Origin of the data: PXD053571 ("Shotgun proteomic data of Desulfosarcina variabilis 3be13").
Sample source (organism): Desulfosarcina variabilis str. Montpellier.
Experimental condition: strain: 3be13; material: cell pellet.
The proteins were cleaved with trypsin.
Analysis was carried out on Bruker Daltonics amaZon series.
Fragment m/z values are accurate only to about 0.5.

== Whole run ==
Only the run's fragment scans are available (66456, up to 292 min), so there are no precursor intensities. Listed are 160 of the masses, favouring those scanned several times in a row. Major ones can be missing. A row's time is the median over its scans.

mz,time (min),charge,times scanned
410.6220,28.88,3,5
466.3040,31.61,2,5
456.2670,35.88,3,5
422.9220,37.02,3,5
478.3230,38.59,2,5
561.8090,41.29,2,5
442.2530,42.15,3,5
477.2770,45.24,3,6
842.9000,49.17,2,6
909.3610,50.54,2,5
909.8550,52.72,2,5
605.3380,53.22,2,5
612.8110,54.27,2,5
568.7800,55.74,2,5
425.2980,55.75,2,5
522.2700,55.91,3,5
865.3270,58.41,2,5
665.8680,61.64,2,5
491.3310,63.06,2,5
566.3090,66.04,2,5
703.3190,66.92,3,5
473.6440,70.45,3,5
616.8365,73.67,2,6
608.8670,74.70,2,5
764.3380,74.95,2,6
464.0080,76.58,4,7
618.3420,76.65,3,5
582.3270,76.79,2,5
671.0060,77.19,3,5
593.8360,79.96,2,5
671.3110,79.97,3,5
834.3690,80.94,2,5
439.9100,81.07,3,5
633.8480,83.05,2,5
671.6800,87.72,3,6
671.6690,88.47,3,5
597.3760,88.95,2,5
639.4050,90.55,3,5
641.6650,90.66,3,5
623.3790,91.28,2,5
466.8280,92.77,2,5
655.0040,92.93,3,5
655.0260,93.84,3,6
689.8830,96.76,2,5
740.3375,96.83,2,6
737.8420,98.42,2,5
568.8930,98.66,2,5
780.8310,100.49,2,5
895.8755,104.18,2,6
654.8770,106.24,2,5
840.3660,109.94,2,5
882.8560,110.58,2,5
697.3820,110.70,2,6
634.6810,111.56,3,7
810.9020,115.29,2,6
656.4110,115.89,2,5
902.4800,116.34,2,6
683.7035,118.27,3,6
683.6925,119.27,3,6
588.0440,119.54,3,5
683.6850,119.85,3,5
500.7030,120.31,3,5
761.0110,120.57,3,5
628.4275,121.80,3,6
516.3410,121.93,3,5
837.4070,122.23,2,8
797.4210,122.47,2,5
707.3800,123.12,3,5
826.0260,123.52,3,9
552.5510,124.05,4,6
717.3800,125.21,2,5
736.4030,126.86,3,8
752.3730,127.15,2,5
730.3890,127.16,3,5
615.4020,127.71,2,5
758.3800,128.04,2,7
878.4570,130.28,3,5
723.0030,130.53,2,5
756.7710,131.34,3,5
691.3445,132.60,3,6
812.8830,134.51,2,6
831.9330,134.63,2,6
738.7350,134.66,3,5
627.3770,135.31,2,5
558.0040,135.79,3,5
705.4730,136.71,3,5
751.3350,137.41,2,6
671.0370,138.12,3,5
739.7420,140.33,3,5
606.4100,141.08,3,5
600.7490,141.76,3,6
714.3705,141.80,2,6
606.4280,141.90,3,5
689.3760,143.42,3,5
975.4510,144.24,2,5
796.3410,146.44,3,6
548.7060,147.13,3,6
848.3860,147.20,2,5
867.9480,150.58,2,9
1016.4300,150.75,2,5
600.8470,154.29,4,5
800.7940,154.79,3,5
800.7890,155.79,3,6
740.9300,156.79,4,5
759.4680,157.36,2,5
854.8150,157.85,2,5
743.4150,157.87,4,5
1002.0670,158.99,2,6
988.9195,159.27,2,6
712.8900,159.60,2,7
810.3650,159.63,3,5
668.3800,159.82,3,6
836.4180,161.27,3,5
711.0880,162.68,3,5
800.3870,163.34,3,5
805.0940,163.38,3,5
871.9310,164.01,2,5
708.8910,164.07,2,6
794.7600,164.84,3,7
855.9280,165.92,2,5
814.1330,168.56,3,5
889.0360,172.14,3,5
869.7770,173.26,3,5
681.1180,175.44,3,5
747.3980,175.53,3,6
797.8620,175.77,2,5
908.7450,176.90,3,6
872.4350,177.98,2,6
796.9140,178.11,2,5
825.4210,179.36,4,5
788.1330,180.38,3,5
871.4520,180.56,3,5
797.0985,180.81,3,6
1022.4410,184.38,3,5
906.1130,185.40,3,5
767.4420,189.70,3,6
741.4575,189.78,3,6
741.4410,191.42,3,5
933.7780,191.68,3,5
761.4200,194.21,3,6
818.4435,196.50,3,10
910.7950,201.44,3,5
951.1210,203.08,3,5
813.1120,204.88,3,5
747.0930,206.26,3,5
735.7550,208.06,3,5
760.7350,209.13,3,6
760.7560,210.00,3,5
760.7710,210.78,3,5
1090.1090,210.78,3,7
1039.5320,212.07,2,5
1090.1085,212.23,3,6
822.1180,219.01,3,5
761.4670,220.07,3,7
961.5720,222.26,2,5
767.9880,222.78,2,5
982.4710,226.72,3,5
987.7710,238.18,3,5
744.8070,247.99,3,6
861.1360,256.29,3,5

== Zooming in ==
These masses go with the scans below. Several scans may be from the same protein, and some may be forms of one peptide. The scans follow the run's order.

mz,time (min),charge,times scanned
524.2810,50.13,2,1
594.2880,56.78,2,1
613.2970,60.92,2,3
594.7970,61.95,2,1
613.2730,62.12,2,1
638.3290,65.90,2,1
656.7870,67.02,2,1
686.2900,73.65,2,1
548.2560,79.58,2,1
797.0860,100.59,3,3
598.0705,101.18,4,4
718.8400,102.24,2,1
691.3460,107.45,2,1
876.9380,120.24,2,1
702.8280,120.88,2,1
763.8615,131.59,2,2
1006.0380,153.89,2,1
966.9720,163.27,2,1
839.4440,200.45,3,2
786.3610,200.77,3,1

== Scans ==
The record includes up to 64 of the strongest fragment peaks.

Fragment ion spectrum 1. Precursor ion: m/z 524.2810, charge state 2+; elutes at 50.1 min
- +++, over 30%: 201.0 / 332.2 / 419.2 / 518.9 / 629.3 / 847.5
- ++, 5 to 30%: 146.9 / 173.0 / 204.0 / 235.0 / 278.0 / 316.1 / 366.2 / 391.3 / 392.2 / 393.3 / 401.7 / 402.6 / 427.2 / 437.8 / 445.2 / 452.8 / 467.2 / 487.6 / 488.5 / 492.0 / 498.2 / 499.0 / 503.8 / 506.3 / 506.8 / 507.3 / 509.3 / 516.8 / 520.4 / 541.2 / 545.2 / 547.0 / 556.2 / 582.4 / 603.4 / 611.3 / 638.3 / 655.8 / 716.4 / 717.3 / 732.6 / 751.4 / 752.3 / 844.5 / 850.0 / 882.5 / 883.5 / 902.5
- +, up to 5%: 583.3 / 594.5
Candidate sequences:
1) SIDEAISQGK, probability 99%
From: 4Fe-4S ferredoxin (DSCO28_27800, A0A5K7ZLD0, Desulfosarcina ovata)
Matched peaks: y4 (419.2), y8 (847.5), b6 (629.3), y3 (332.2), b2 (201.0), b6-H2O (611.3), a2 (173.0), y6 (603.4), y2 (204.0), y1 (146.9), b7 (716.4), b5-H2O (498.2), b4 (445.2), b8 (844.5), b3 (316.1), b4-H2O (427.2)

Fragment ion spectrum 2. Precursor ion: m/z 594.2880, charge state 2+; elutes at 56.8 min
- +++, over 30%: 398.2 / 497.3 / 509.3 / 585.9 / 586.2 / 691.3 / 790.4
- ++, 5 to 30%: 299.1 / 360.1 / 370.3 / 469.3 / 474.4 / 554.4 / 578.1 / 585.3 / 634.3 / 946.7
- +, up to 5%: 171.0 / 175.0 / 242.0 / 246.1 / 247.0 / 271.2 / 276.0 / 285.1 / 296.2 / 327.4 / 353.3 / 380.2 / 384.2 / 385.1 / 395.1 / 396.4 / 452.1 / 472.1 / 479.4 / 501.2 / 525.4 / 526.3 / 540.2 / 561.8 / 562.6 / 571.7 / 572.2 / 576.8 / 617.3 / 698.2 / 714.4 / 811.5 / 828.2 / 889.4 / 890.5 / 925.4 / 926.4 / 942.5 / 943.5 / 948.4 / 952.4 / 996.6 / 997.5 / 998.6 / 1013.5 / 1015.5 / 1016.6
Candidate sequences:
1) GIAGVVGC[Carbamidomethyl]NNAR, probability 99%
From: Carbon monoxide dehydrogenase (cooS_3, A0A5K7ZYT8, Desulfosarcina ovata)
Matched peaks: y6 (691.3), y7 (790.4), b6 (497.3), y10^2+ (509.3), b5 (398.2), parent-NH3^2+ (586.2), a5 (370.3), b7 (554.4), a6 (469.3), y5 (634.3), y4 (474.4), parent-H2O^2+ (585.3), b4 (299.1), y3 (360.1), b8 (714.4), b11-NH3 (996.6), b11 (1013.5), y2 (246.1), b10 (942.5), b2 (171.0), b11-NH3 isotope (997.5)

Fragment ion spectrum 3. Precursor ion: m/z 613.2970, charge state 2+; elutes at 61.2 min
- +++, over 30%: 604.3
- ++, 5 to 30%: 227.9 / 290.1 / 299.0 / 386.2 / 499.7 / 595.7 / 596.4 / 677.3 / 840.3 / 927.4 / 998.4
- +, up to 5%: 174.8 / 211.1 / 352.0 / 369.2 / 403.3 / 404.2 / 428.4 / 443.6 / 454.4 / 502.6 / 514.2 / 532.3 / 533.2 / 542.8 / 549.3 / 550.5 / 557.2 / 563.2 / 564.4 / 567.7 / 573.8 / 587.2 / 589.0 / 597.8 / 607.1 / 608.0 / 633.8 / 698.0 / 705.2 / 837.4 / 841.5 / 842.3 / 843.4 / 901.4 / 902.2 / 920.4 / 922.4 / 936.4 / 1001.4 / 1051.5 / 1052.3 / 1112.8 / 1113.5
Candidate sequences:
1) INASYNC[Carbamidomethyl]IDR, probability 99%
From: Acetate--CoA ligase (acs, A0A5K7YUW1, Desulfosarcina widdelii)
Matched peaks: parent-H2O^2+ (604.3), y7 (927.4), y5 (677.3), y8 (998.4), b2 (227.9), y8^2+ (499.7), b3 (299.0), y6 (840.3), y2 (290.1), y3 (403.3), y6 isotope (841.5), b9 (1051.5), b5-NH3 (532.3), b5 (549.3), y1 (174.8), b4-NH3 (369.2), y4 (563.2), b5-NH3 isotope (533.2), b9 isotope (1052.3), y3 isotope (404.2)

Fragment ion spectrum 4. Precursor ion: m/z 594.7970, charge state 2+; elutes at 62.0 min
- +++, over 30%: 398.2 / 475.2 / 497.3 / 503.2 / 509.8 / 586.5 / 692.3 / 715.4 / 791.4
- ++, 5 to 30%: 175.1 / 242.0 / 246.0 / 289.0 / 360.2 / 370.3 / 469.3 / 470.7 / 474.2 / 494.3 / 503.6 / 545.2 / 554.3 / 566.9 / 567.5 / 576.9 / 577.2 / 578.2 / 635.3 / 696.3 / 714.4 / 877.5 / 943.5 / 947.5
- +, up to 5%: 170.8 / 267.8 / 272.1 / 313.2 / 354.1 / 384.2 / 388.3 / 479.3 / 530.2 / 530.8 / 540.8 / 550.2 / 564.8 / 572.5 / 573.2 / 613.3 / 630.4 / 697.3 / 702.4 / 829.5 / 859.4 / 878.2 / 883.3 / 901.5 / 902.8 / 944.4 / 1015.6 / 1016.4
Compared with scan 2, this peptide measures about 1.02 Da heavier. The peaks in common include scan 2's b5, b6, b7, b8, y2, y3 and y10^2+.
Candidate sequences:
1) GIAGVVGC[Carbamidomethyl]N[Deamidated]NAR, probability 95%
From: Carbon monoxide dehydrogenase (cooS_3, A0A5K7ZYT8, Desulfosarcina ovata)
Matched peaks: y6 (692.3), y7 (791.4), b6 (497.3), y4 (475.2), b5 (398.2), y10^2+ (509.8), y5 (635.3), a5 (370.3), b7 (554.3), a6 (469.3), b8 (714.4), b3 (242.0), b10 (943.5), y9 (947.5), y9^2+ (474.2), y1 (175.1), y2 (246.0), b8-H2O (696.3), y3 (360.2), b9 (829.5), b10 isotope (944.4), b6-H2O (479.3)

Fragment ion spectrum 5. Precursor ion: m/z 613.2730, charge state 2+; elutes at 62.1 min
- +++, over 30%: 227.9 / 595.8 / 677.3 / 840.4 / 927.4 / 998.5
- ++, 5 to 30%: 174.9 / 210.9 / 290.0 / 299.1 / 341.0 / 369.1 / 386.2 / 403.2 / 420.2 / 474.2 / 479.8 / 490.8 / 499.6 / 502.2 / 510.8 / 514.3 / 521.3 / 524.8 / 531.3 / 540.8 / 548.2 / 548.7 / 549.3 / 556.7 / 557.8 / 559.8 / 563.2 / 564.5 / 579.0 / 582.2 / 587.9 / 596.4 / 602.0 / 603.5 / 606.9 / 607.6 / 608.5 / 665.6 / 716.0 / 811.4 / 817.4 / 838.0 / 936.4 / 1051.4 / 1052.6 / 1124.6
Same precursor as scan 3. Recurring here: that scan's y2, y3, y4, y5, y6, y7, y8 and y8^2+.
Candidate sequences:
1) INASYNC[Carbamidomethyl]IDR, probability 99%
From: Acetate--CoA ligase (acs, A0A5K7YUW1, Desulfosarcina widdelii)
Matched peaks: y5 (677.3), y8 (998.5), y6 (840.4), y7 (927.4), b2 (227.9), b3 (299.1), y8^2+ (499.6), b5 (549.3), y9^2+ (556.7), b2-NH3 (210.9), y4 (563.2), y2 (290.0), y3 (403.2), b4-NH3 (369.1), b9 (1051.4), b4 (386.2), y1 (174.9), b5-H2O (531.3), a5 (521.3), b8 (936.4)

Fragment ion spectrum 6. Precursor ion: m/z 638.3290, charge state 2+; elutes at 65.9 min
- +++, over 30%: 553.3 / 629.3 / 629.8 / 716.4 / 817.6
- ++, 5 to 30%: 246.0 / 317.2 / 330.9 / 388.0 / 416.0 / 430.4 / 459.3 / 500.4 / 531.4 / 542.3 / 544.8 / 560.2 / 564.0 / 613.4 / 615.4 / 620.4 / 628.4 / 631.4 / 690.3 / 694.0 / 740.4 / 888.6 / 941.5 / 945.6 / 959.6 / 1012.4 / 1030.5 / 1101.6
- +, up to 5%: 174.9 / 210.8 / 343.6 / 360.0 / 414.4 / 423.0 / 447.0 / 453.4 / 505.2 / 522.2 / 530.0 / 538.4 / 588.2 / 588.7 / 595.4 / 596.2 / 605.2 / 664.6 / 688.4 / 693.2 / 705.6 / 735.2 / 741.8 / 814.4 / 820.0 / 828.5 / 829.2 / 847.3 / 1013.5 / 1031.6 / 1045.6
Candidate sequences:
1) GLC[Carbamidomethyl]GATANTIAAR, probability 99%
From: Carbon monoxide dehydrogenase (cooS_3, A0A5K7ZYT8, Desulfosarcina ovata)
Matched peaks: parent-H2O^2+ (629.8), y11^2+ (553.3), y7 (716.4), y8 (817.6), y3 (317.2), b7-H2O (613.4), b7 (631.4), y4 (430.4), y10 (945.6), b12 (1101.6), b10-H2O (941.5), y2 (246.0), b10 (959.6), b11-H2O (1012.4), b6 (560.2), b5 (459.3), b6-H2O (542.3), y5 (531.4), b3 (330.9), y9 (888.6), b11 (1030.5), y6-NH3 (628.4), b9-H2O (828.5), b11 isotope (1031.6)

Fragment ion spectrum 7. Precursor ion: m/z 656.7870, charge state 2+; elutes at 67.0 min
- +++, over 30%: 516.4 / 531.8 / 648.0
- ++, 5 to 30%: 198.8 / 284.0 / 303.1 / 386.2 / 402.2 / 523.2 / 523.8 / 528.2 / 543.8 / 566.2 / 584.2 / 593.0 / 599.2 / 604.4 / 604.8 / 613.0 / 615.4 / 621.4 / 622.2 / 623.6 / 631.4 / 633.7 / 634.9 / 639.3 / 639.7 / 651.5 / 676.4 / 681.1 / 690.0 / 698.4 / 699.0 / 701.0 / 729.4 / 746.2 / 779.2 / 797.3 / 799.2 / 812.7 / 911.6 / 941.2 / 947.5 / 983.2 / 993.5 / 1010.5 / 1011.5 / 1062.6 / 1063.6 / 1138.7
Candidate sequences:
1) SYDSMNVNVQR, probability 99%
From: Type I restriction enzyme R protein N-terminal domain-containing protein (DSCO28_49430, A0A5K7ZVU9, Desulfosarcina ovata)
Matched peaks: parent-H2O^2+ (648.0), y4 (516.4), y9^2+ (531.8), b7 (797.3), y9 (1062.6), y5 (615.4), b6-NH3 (681.1), b7-H2O (779.2), y6 (729.4), y2 (303.1), y3 (402.2), b10 (1138.7), b5 (584.2), b5-H2O (566.2), b9 (1010.5), b6 (698.4), b9-NH3 (993.5), y8 (947.5), y9 isotope (1063.6)

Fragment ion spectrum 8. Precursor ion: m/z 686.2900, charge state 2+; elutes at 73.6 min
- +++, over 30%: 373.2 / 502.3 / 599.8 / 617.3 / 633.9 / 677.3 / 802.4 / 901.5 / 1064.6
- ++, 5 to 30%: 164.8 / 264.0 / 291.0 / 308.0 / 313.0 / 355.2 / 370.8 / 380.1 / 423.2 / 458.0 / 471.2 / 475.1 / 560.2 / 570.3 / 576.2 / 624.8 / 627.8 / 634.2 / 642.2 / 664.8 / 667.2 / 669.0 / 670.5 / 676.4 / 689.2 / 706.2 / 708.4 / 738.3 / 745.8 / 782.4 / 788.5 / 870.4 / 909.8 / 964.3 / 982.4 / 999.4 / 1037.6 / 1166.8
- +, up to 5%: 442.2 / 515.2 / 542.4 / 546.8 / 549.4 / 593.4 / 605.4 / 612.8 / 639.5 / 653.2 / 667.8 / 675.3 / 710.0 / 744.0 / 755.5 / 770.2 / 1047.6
Candidate sequences:
1) FC[Carbamidomethyl]YVNADEPTR, probability 99%
From: DUF1638 domain-containing protein (DSCW_42450, A0A5K7Z732, Desulfosarcina widdelii)
Matched peaks: parent-H2O^2+ (677.3), y9 (1064.6), y3 (373.2), y7 (802.4), y4 (502.3), y8 (901.5), y5 (617.3), b3 (471.2), b7 (870.4), b8 (999.4), b8-NH3 (982.4), b5-NH3 (667.2), b2 (308.0), b6-NH3 (738.3), b4 (570.3), y3-H2O (355.2), a4 (542.4), y9-NH3 (1047.6), b6 (755.5), y10^2+ (612.8)

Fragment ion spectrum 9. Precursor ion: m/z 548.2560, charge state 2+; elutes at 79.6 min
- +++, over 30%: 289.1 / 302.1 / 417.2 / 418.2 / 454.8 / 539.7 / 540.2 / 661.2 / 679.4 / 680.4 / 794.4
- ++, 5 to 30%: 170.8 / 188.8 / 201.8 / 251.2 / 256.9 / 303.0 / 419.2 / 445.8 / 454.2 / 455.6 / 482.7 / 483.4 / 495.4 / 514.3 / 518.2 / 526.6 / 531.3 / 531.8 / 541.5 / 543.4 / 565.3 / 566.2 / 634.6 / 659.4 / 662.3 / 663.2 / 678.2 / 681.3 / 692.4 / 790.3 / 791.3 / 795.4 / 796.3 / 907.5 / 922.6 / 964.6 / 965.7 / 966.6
Candidate sequences:
1) MGIDNFENR, probability 99%
From: Carbon monoxide dehydrogenase (cooS_3, A0A5K7ZYT8, Desulfosarcina ovata)
Matched peaks: parent-H2O^2+ (539.7), b4 (417.2), y5 (679.4), y6 (794.4), y2 (289.1), b3 (302.1), y6 isotope (795.4), y4 (565.3), y8^2+ (482.7), b5 (531.3), b7-NH3 (790.3), b7-NH3 isotope (791.3), y4 isotope (566.2), y8 (964.6), b5-NH3 (514.3), y7 (907.5), b6 (678.2)

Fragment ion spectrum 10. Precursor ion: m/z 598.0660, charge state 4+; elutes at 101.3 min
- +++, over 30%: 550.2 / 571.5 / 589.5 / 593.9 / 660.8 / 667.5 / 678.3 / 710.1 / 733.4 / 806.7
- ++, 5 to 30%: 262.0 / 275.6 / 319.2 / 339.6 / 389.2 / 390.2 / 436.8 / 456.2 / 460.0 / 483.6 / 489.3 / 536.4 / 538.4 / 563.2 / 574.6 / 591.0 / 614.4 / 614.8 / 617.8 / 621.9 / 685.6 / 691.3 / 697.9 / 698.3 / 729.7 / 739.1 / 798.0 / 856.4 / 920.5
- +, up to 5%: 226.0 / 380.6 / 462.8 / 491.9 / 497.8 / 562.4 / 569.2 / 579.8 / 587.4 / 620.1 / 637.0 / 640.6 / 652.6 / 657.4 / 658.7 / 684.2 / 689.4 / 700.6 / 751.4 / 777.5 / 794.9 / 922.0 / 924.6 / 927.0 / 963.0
Candidate sequences:
1) IVRPSDDKAPESVAFVQC[Carbamidomethyl]AGSR, probability 99%
From: Heterodisulfide reductase subunit A (DSCO28_47920, A0A5K7ZVP1, Desulfosarcina ovata)
Matched peaks: parent-H2O^4+ (593.9), b18^3+ (667.5), b20^3+ (710.1), b16^3+ (571.5), b15^2+ (806.7), y6 (678.3), b14^2+ (733.4), y5 (550.2), y3 (319.2), b15^3+ (538.4), b19^3+ (691.3), y4 (390.2), b16^2+ (856.4), y6^2+ (339.6), b14^3+ or y9-H2O^2+ (489.3), y16^3+ (574.6), y2 (262.0), b21^3+ (739.1), b8^2+ (456.2), b17^2+ (920.5), y7^2+ (389.2), b13^2+ (697.9), y5^2+ (275.6), y7 (777.5), y8 (924.6)

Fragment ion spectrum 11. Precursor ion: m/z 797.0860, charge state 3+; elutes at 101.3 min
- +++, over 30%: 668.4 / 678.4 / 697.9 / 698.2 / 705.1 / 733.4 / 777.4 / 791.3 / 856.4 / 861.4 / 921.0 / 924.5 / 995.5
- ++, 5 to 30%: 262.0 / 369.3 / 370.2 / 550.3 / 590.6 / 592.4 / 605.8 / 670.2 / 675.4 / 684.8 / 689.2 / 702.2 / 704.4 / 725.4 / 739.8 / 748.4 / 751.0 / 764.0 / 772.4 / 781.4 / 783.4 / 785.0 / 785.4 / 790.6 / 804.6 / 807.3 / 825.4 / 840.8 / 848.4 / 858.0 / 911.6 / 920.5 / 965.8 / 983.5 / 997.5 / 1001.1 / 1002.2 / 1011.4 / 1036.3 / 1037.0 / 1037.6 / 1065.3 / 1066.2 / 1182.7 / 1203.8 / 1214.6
Same neutral mass as scan 10, at another charge and at about the same time. Recurring here: scan 10's b13^2+, b14^2+, b16^2+, b17^2+, y5, y6, y7 and y8.
Candidate sequences:
1) IVRPSDDKAPESVAFVQC[Carbamidomethyl]AGSR, probability 99%
From: Heterodisulfide reductase subunit A (DSCO28_47920, A0A5K7ZVP1, Desulfosarcina ovata)
Matched peaks: b14^2+ (733.4), parent-H2O^3+ (791.3), b16^2+ (856.4), y16^2+ (861.4), y8 (924.5), y6 (678.4), y7 (777.4), b13^2+ (697.9), b17^2+ (921.0), b6 (668.4), y9 (995.5), b7 (783.4), y13^2+ (704.4), b3 (369.3), b8 (911.6), y5 (550.3), b19^2+ (1036.3)

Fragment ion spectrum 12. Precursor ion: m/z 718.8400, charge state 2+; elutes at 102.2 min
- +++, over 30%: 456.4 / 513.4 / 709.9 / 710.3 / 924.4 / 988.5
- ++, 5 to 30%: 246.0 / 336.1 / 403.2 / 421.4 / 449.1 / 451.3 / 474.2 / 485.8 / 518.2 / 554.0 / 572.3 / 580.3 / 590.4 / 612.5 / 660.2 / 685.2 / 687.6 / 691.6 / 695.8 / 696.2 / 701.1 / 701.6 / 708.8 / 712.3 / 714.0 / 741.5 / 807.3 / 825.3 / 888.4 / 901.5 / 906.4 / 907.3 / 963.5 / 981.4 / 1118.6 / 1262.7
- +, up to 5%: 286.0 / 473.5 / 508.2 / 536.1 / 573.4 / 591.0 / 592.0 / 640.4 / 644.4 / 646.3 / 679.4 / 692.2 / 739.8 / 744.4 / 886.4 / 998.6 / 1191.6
Candidate sequences:
1) YDGLSC[Carbamidomethyl]EVGPLAR, probability 99%
From: Hydrogenase 2 large subunit (hynA-1, A0A5K7Z7M9, Desulfosarcina widdelii)
Matched peaks: y5 (513.4), parent-H2O^2+ (710.3), y4 (456.4), y9 (988.5), b8 (924.4), y8 (901.5), y6 (612.5), b9 (981.4), b4 (449.1), b12 (1262.7), a4 (421.4), b5-H2O (518.2), y8^2+ (451.3), b8-H2O (906.4), b7-H2O (807.3), b9-H2O (963.5), y7 (741.5), b6 (696.2), b3 (336.1), b7 (825.3), a5 (508.2), b11 (1191.6)

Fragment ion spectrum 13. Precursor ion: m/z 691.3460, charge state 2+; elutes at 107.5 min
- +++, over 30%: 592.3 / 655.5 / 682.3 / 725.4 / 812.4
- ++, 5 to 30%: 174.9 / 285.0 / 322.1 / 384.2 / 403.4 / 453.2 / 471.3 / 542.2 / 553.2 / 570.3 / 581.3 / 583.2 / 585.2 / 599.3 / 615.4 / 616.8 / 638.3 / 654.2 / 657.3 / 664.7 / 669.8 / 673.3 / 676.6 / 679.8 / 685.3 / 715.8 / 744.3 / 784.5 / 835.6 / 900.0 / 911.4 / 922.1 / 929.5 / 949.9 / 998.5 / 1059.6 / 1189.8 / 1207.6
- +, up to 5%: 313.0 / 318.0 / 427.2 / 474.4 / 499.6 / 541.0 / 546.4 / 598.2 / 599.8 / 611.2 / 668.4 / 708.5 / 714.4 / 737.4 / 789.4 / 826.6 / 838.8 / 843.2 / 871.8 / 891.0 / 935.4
Candidate sequences:
1) VVNAWSSGQMFR, probability 99%
From: Hydrogenase 2 large subunit (hynA-1, A0A5K7Z7M9, Desulfosarcina widdelii)
Matched peaks: parent-H2O^2+ (682.3), y6 (725.4), y7 (812.4), y10^2+ (592.3), y3 (453.2), y5 (638.3), b11 (1207.6), y2 (322.1), b5 (570.3), y8 (998.5), b6 (657.3), b9 (929.5), y4 (581.3), b5-NH3 (553.2), b9-H2O (911.4), b4 (384.2), b7 (744.3), b8-NH3 (784.5)

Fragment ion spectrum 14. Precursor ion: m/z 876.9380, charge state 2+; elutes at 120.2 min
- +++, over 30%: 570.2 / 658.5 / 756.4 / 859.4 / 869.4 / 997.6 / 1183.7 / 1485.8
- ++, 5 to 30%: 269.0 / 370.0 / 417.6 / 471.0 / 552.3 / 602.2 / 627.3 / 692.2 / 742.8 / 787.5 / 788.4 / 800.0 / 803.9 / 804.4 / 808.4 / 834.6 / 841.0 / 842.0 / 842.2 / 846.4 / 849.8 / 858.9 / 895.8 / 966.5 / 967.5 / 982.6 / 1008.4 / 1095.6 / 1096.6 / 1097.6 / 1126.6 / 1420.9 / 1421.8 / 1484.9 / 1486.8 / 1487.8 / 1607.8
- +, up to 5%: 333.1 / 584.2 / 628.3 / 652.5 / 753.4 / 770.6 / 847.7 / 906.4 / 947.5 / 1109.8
Candidate sequences:
1) HMTTVGEPIEPEVWK, probability 99%
From: Acetate--CoA ligase (acs, A0A5K7YUW1, Desulfosarcina widdelii)
Matched peaks: y8 (997.6), y10 (1183.7), b7 (756.4), y5 (658.5), b5 (570.2), y13 (1484.9), b9 (966.5), y13^2+ (742.8), b14^2+ (803.9), b10 (1095.6), b13 (1420.9), b5-H2O (552.3), b13 isotope (1421.8), y14^2+ (808.4), b6 (627.3), y6 (787.5), b9 isotope (967.5), y9 (1126.6), y6-NH3 (770.6)

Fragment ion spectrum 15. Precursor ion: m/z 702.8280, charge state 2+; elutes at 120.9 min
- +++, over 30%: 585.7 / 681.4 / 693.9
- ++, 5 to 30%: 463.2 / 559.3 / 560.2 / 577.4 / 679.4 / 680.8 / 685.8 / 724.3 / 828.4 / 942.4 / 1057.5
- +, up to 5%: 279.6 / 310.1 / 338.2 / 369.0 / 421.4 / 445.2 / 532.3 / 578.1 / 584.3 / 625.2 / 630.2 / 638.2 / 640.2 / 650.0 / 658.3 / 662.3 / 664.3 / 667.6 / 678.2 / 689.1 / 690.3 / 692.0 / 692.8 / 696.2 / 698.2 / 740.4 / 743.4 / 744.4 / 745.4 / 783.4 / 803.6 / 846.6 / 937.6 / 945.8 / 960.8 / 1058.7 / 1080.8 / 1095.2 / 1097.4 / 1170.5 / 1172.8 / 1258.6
Candidate sequences:
1) FSLDNFPNC[Carbamidomethyl]YK, probability 99%
From: Acetate--CoA ligase (acs, A0A5K7YUW1, Desulfosarcina widdelii)
Matched peaks: y5 (681.4), parent-H2O^2+ (693.9), y9^2+ (585.7), b5-NH3 (560.2), y6 (828.4), y7 (942.4), b6 (724.3), b4 (463.2), b5-H2O (559.3), y8 (1057.5), y2 (310.1), y5-NH3 (664.3), b10 (1258.6), y4 (584.3), b4-H2O (445.2), y8 isotope (1058.7), y9 (1170.5)

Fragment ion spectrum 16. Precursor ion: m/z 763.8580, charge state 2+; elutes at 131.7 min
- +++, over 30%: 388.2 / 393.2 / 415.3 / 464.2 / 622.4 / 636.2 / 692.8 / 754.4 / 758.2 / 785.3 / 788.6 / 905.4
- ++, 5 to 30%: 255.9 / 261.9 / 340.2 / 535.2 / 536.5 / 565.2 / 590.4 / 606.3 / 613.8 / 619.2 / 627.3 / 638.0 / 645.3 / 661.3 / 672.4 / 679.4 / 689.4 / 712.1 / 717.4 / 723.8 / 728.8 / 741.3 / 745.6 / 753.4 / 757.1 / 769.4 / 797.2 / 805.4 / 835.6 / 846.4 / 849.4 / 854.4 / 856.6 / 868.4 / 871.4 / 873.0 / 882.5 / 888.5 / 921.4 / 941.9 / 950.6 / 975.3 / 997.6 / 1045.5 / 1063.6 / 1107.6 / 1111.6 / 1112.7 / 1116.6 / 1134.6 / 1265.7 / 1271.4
Candidate sequences:
1) AALC[Carbamidomethyl]NDLFSAAMSR, probability 99%
From: Ribose 5-phosphate isomerase B (rpiB, A0A5K7ZW66, Desulfosarcina ovata)
Matched peaks: y12^2+ (692.8), parent-H2O^2+ (754.4), b7 (758.2), y4 (464.2), y6 (622.4), y11^2+ (636.2), b8 (905.4), y3 (393.2), a4 (388.2), y8 (882.5), y5 (535.2), b7-NH3 (741.3), b10 (1063.6), y11 (1271.4), b11 (1134.6), b6-H2O (627.3), y9 (997.6), y7 (769.4), b11-H2O (1116.6), y10 (1111.6), b6 (645.3), y10 isotope (1112.7), b3 (255.9), b12 (1265.7), b10-H2O (1045.5)

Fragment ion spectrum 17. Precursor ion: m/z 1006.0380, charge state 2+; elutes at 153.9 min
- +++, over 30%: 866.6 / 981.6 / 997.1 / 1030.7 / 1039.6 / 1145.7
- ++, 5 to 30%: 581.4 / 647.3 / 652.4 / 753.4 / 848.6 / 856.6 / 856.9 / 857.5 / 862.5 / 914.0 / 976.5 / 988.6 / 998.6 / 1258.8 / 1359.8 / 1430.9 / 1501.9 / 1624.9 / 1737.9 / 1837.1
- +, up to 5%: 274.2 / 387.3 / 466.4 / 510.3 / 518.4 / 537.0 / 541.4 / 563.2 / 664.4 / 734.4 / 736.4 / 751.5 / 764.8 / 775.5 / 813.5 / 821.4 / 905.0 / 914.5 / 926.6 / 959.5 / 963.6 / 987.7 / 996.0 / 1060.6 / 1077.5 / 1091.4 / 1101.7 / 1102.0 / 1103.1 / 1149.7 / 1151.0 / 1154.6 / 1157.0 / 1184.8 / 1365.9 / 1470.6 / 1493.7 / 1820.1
Candidate sequences:
1) LADPIAATIDPASQQ[Deamidated]MIVR, probability 75%
2) LADPIAATIDPASQ[Deamidated]QMIVR, probability 25%
The fragments leave the site open.
From: Carbon monoxide dehydrogenase (cooS_3, A0A5K7ZYT8, Desulfosarcina ovata)
Matched peaks (first sequence): y10 (1145.7), parent-H2O^2+ (997.1), y9 (1030.7), b9 (866.6), b10 (981.6), y12 (1359.8), y16^2+ (856.9), b8 (753.4), b18 (1837.1), b7 (652.4), y11 (1258.8), b9-H2O (848.6), y13 (1430.9), b6 (581.4), b17 (1737.9), y14 (1501.9), y17^2+ (914.0), b16 (1624.9), y7 (862.5), y5 (647.3), b5 (510.3), y3 (387.3), b15 (1493.7), b12 (1149.7), b8-NH3 (736.4), y2 (274.2), b11-H2O (1060.6), y4 (518.4), y6 (775.5), b10-H2O (963.6)

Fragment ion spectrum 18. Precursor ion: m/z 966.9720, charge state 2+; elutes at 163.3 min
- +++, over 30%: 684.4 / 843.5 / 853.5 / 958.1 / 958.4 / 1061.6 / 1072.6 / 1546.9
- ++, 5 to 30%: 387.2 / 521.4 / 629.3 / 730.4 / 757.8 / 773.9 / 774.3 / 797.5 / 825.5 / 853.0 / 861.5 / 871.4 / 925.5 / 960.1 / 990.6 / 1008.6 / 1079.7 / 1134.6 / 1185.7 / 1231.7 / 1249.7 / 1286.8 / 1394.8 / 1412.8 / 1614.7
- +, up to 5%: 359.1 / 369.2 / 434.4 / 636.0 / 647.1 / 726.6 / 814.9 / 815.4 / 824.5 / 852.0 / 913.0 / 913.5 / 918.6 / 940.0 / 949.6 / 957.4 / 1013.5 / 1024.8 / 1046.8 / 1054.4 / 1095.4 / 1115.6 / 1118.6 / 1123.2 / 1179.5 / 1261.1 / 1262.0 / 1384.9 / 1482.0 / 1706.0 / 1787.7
Candidate sequences:
1) VEGTPYTIFAGIYSDTAK, probability 99%
From: Single Cache domain-containing protein (DSCO28_51620, A0A5K7ZWP2, Desulfosarcina ovata)
Matched peaks: y10 (1072.6), parent-H2O^2+ (958.1), y14 (1546.9), b8-H2O (843.5), y6 (684.4), b10-H2O (1061.6), y14^2+ (774.3), y9 (925.5), b12 (1249.7), b8 (861.5), b10 (1079.7), b12-H2O (1231.7), b9-H2O (990.6), y11 (1185.7), y16^2+ (853.0), b9 (1008.6), b4 (387.2), y5 (521.4), y12 (1286.8), b7-H2O (730.4), y7 (797.5), b13 (1412.8), b15 (1614.7), b6-H2O (629.3), b13-H2O (1394.8), b4-H2O (369.2), a13 (1384.9), y4 (434.4), b11-H2O (1118.6), y15^2+ (824.5)

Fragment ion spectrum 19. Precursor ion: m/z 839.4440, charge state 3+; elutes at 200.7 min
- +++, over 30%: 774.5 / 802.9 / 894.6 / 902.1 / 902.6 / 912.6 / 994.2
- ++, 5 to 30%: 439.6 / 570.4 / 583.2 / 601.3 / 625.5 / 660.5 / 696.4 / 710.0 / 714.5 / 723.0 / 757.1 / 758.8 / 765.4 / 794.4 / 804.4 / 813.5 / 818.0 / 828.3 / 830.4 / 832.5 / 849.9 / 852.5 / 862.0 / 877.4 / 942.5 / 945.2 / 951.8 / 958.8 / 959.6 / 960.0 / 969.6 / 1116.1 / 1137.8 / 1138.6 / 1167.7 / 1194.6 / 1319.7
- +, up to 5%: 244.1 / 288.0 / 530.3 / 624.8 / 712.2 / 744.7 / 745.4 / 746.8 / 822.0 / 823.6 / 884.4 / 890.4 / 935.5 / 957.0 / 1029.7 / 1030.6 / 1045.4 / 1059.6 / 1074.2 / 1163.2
Candidate sequences:
1) EIESAALVVQEVAEAAVVPVNHEI, probability 90%
From: Acetate--CoA ligase (acs, A0A5K7YUW1, Desulfosarcina widdelii)
Matched peaks: y15^2+ (802.9), y19^2+ (994.2), b9 (912.6), y17^2+ (902.1), b9-H2O (894.6), y16^2+ (852.5), y18^2+ (958.8), b6-H2O (583.2), y9-H2O (959.6), b8 (813.5), b7 (714.5), b7-H2O (696.4), y22^2+ (1137.8), b6 (601.3), y20^2+ (1029.7), b5 (530.3)

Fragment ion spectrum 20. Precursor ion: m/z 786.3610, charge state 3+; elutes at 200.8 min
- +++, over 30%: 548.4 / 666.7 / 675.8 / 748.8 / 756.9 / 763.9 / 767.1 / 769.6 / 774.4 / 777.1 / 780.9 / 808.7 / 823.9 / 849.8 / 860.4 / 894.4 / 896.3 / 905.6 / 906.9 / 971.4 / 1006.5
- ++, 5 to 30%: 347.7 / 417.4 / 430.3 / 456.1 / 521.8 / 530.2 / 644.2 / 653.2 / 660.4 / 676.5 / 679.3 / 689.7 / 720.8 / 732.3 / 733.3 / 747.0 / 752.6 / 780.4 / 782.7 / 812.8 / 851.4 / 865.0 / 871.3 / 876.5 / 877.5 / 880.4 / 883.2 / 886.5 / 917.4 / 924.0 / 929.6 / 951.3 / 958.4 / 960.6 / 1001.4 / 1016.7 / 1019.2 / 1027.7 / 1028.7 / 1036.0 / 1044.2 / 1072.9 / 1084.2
Candidate sequences:
1) IDNLGFGQYDNIITNMMLER, probability 90%
From: Heterodisulfide reductase subunit A (DSCO28_47920, A0A5K7ZVP1, Desulfosarcina ovata)
Matched peaks: b16^2+ (905.6), b12^2+ or y11^2+ (675.8), y7 (894.4), b17^2+ (971.4), y14^2+ (849.8), y12^2+ (756.9), y4 (548.4), y4-H2O (530.2), b18^2+ (1027.7), y5 (679.3), y16^2+ (951.3), y7-H2O (876.5), b6 (660.4), y3 (417.4), b13^2+ (732.3), b4 (456.1)

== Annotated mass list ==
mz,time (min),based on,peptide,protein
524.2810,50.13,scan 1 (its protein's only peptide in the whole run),SIDEAISQGK,4Fe-4S ferredoxin (A0A5K7ZLD0) (rests on one peptide)
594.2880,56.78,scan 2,GIAGVVGC[Carbamidomethyl]NNAR,Carbon monoxide dehydrogenase (A0A5K7ZYT8)
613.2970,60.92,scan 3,INASYNC[Carbamidomethyl]IDR,acs
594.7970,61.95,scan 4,GIAGVVGC[Carbamidomethyl]N[Deamidated]NAR,Carbon monoxide dehydrogenase (A0A5K7ZYT8)
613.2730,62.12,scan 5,INASYNC[Carbamidomethyl]IDR,acs
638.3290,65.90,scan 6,GLC[Carbamidomethyl]GATANTIAAR,Carbon monoxide dehydrogenase (A0A5K7ZYT8)
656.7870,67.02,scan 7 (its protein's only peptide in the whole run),SYDSMNVNVQR,Type I restriction enzyme R protein N-terminal domain-containing protein (A0A5K7ZVU9) (rests on one peptide)
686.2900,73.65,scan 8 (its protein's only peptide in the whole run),FC[Carbamidomethyl]YVNADEPTR,DUF1638 domain-containing protein (A0A5K7Z732) (rests on one peptide)
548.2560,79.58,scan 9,MGIDNFENR,Carbon monoxide dehydrogenase (A0A5K7ZYT8)
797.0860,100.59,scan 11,IVRPSDDKAPESVAFVQC[Carbamidomethyl]AGSR,Heterodisulfide reductase subunit A (A0A5K7ZVP1)
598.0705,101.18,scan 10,IVRPSDDKAPESVAFVQC[Carbamidomethyl]AGSR,Heterodisulfide reductase subunit A (A0A5K7ZVP1)
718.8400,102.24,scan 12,YDGLSC[Carbamidomethyl]EVGPLAR,hynA-1
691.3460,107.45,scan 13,VVNAWSSGQMFR,hynA-1
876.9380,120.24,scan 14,HMTTVGEPIEPEVWK,acs
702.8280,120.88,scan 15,FSLDNFPNC[Carbamidomethyl]YK,acs
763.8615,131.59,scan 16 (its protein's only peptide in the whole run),AALC[Carbamidomethyl]NDLFSAAMSR,rpiB (rests on one peptide)
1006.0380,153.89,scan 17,LADPIAATIDPASQQ[Deamidated]MIVR (site uncertain),Carbon monoxide dehydrogenase (A0A5K7ZYT8)
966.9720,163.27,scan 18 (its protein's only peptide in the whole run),VEGTPYTIFAGIYSDTAK,Single Cache domain-containing protein (A0A5K7ZWP2) (rests on one peptide)
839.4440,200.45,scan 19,EIESAALVVQEVAEAAVVPVNHEI,acs
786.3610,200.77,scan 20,IDNLGFGQYDNIITNMMLER,Heterodisulfide reductase subunit A (A0A5K7ZVP1)

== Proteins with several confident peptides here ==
- Scans 2, 4, 6, 9 and 17: 4 peptides of Carbon monoxide dehydrogenase (cooS_3, A0A5K7ZYT8, Desulfosarcina ovata). These scans cover residues 20-38, 91-103, 416-424 and 472-483 of its 680 residues.
- Scans 3, 5, 14, 15 and 19: 4 peptides of Acetate--CoA ligase (acs, A0A5K7YUW1, Desulfosarcina widdelii). These scans cover residues 45-55, 87-96, 402-416 and 563-586 of its 677 residues.
- Scans 10, 11 and 20: 2 peptides of Heterodisulfide reductase subunit A (DSCO28_47920, A0A5K7ZVP1, Desulfosarcina ovata). These scans cover residues 206-225 and 237-258 of its 425 residues.
- Scans 12 and 13: 2 peptides of Hydrogenase 2 large subunit (hynA-1, A0A5K7Z7M9, Desulfosarcina widdelii). These scans cover residues 28-39 and 360-372 of its 549 residues.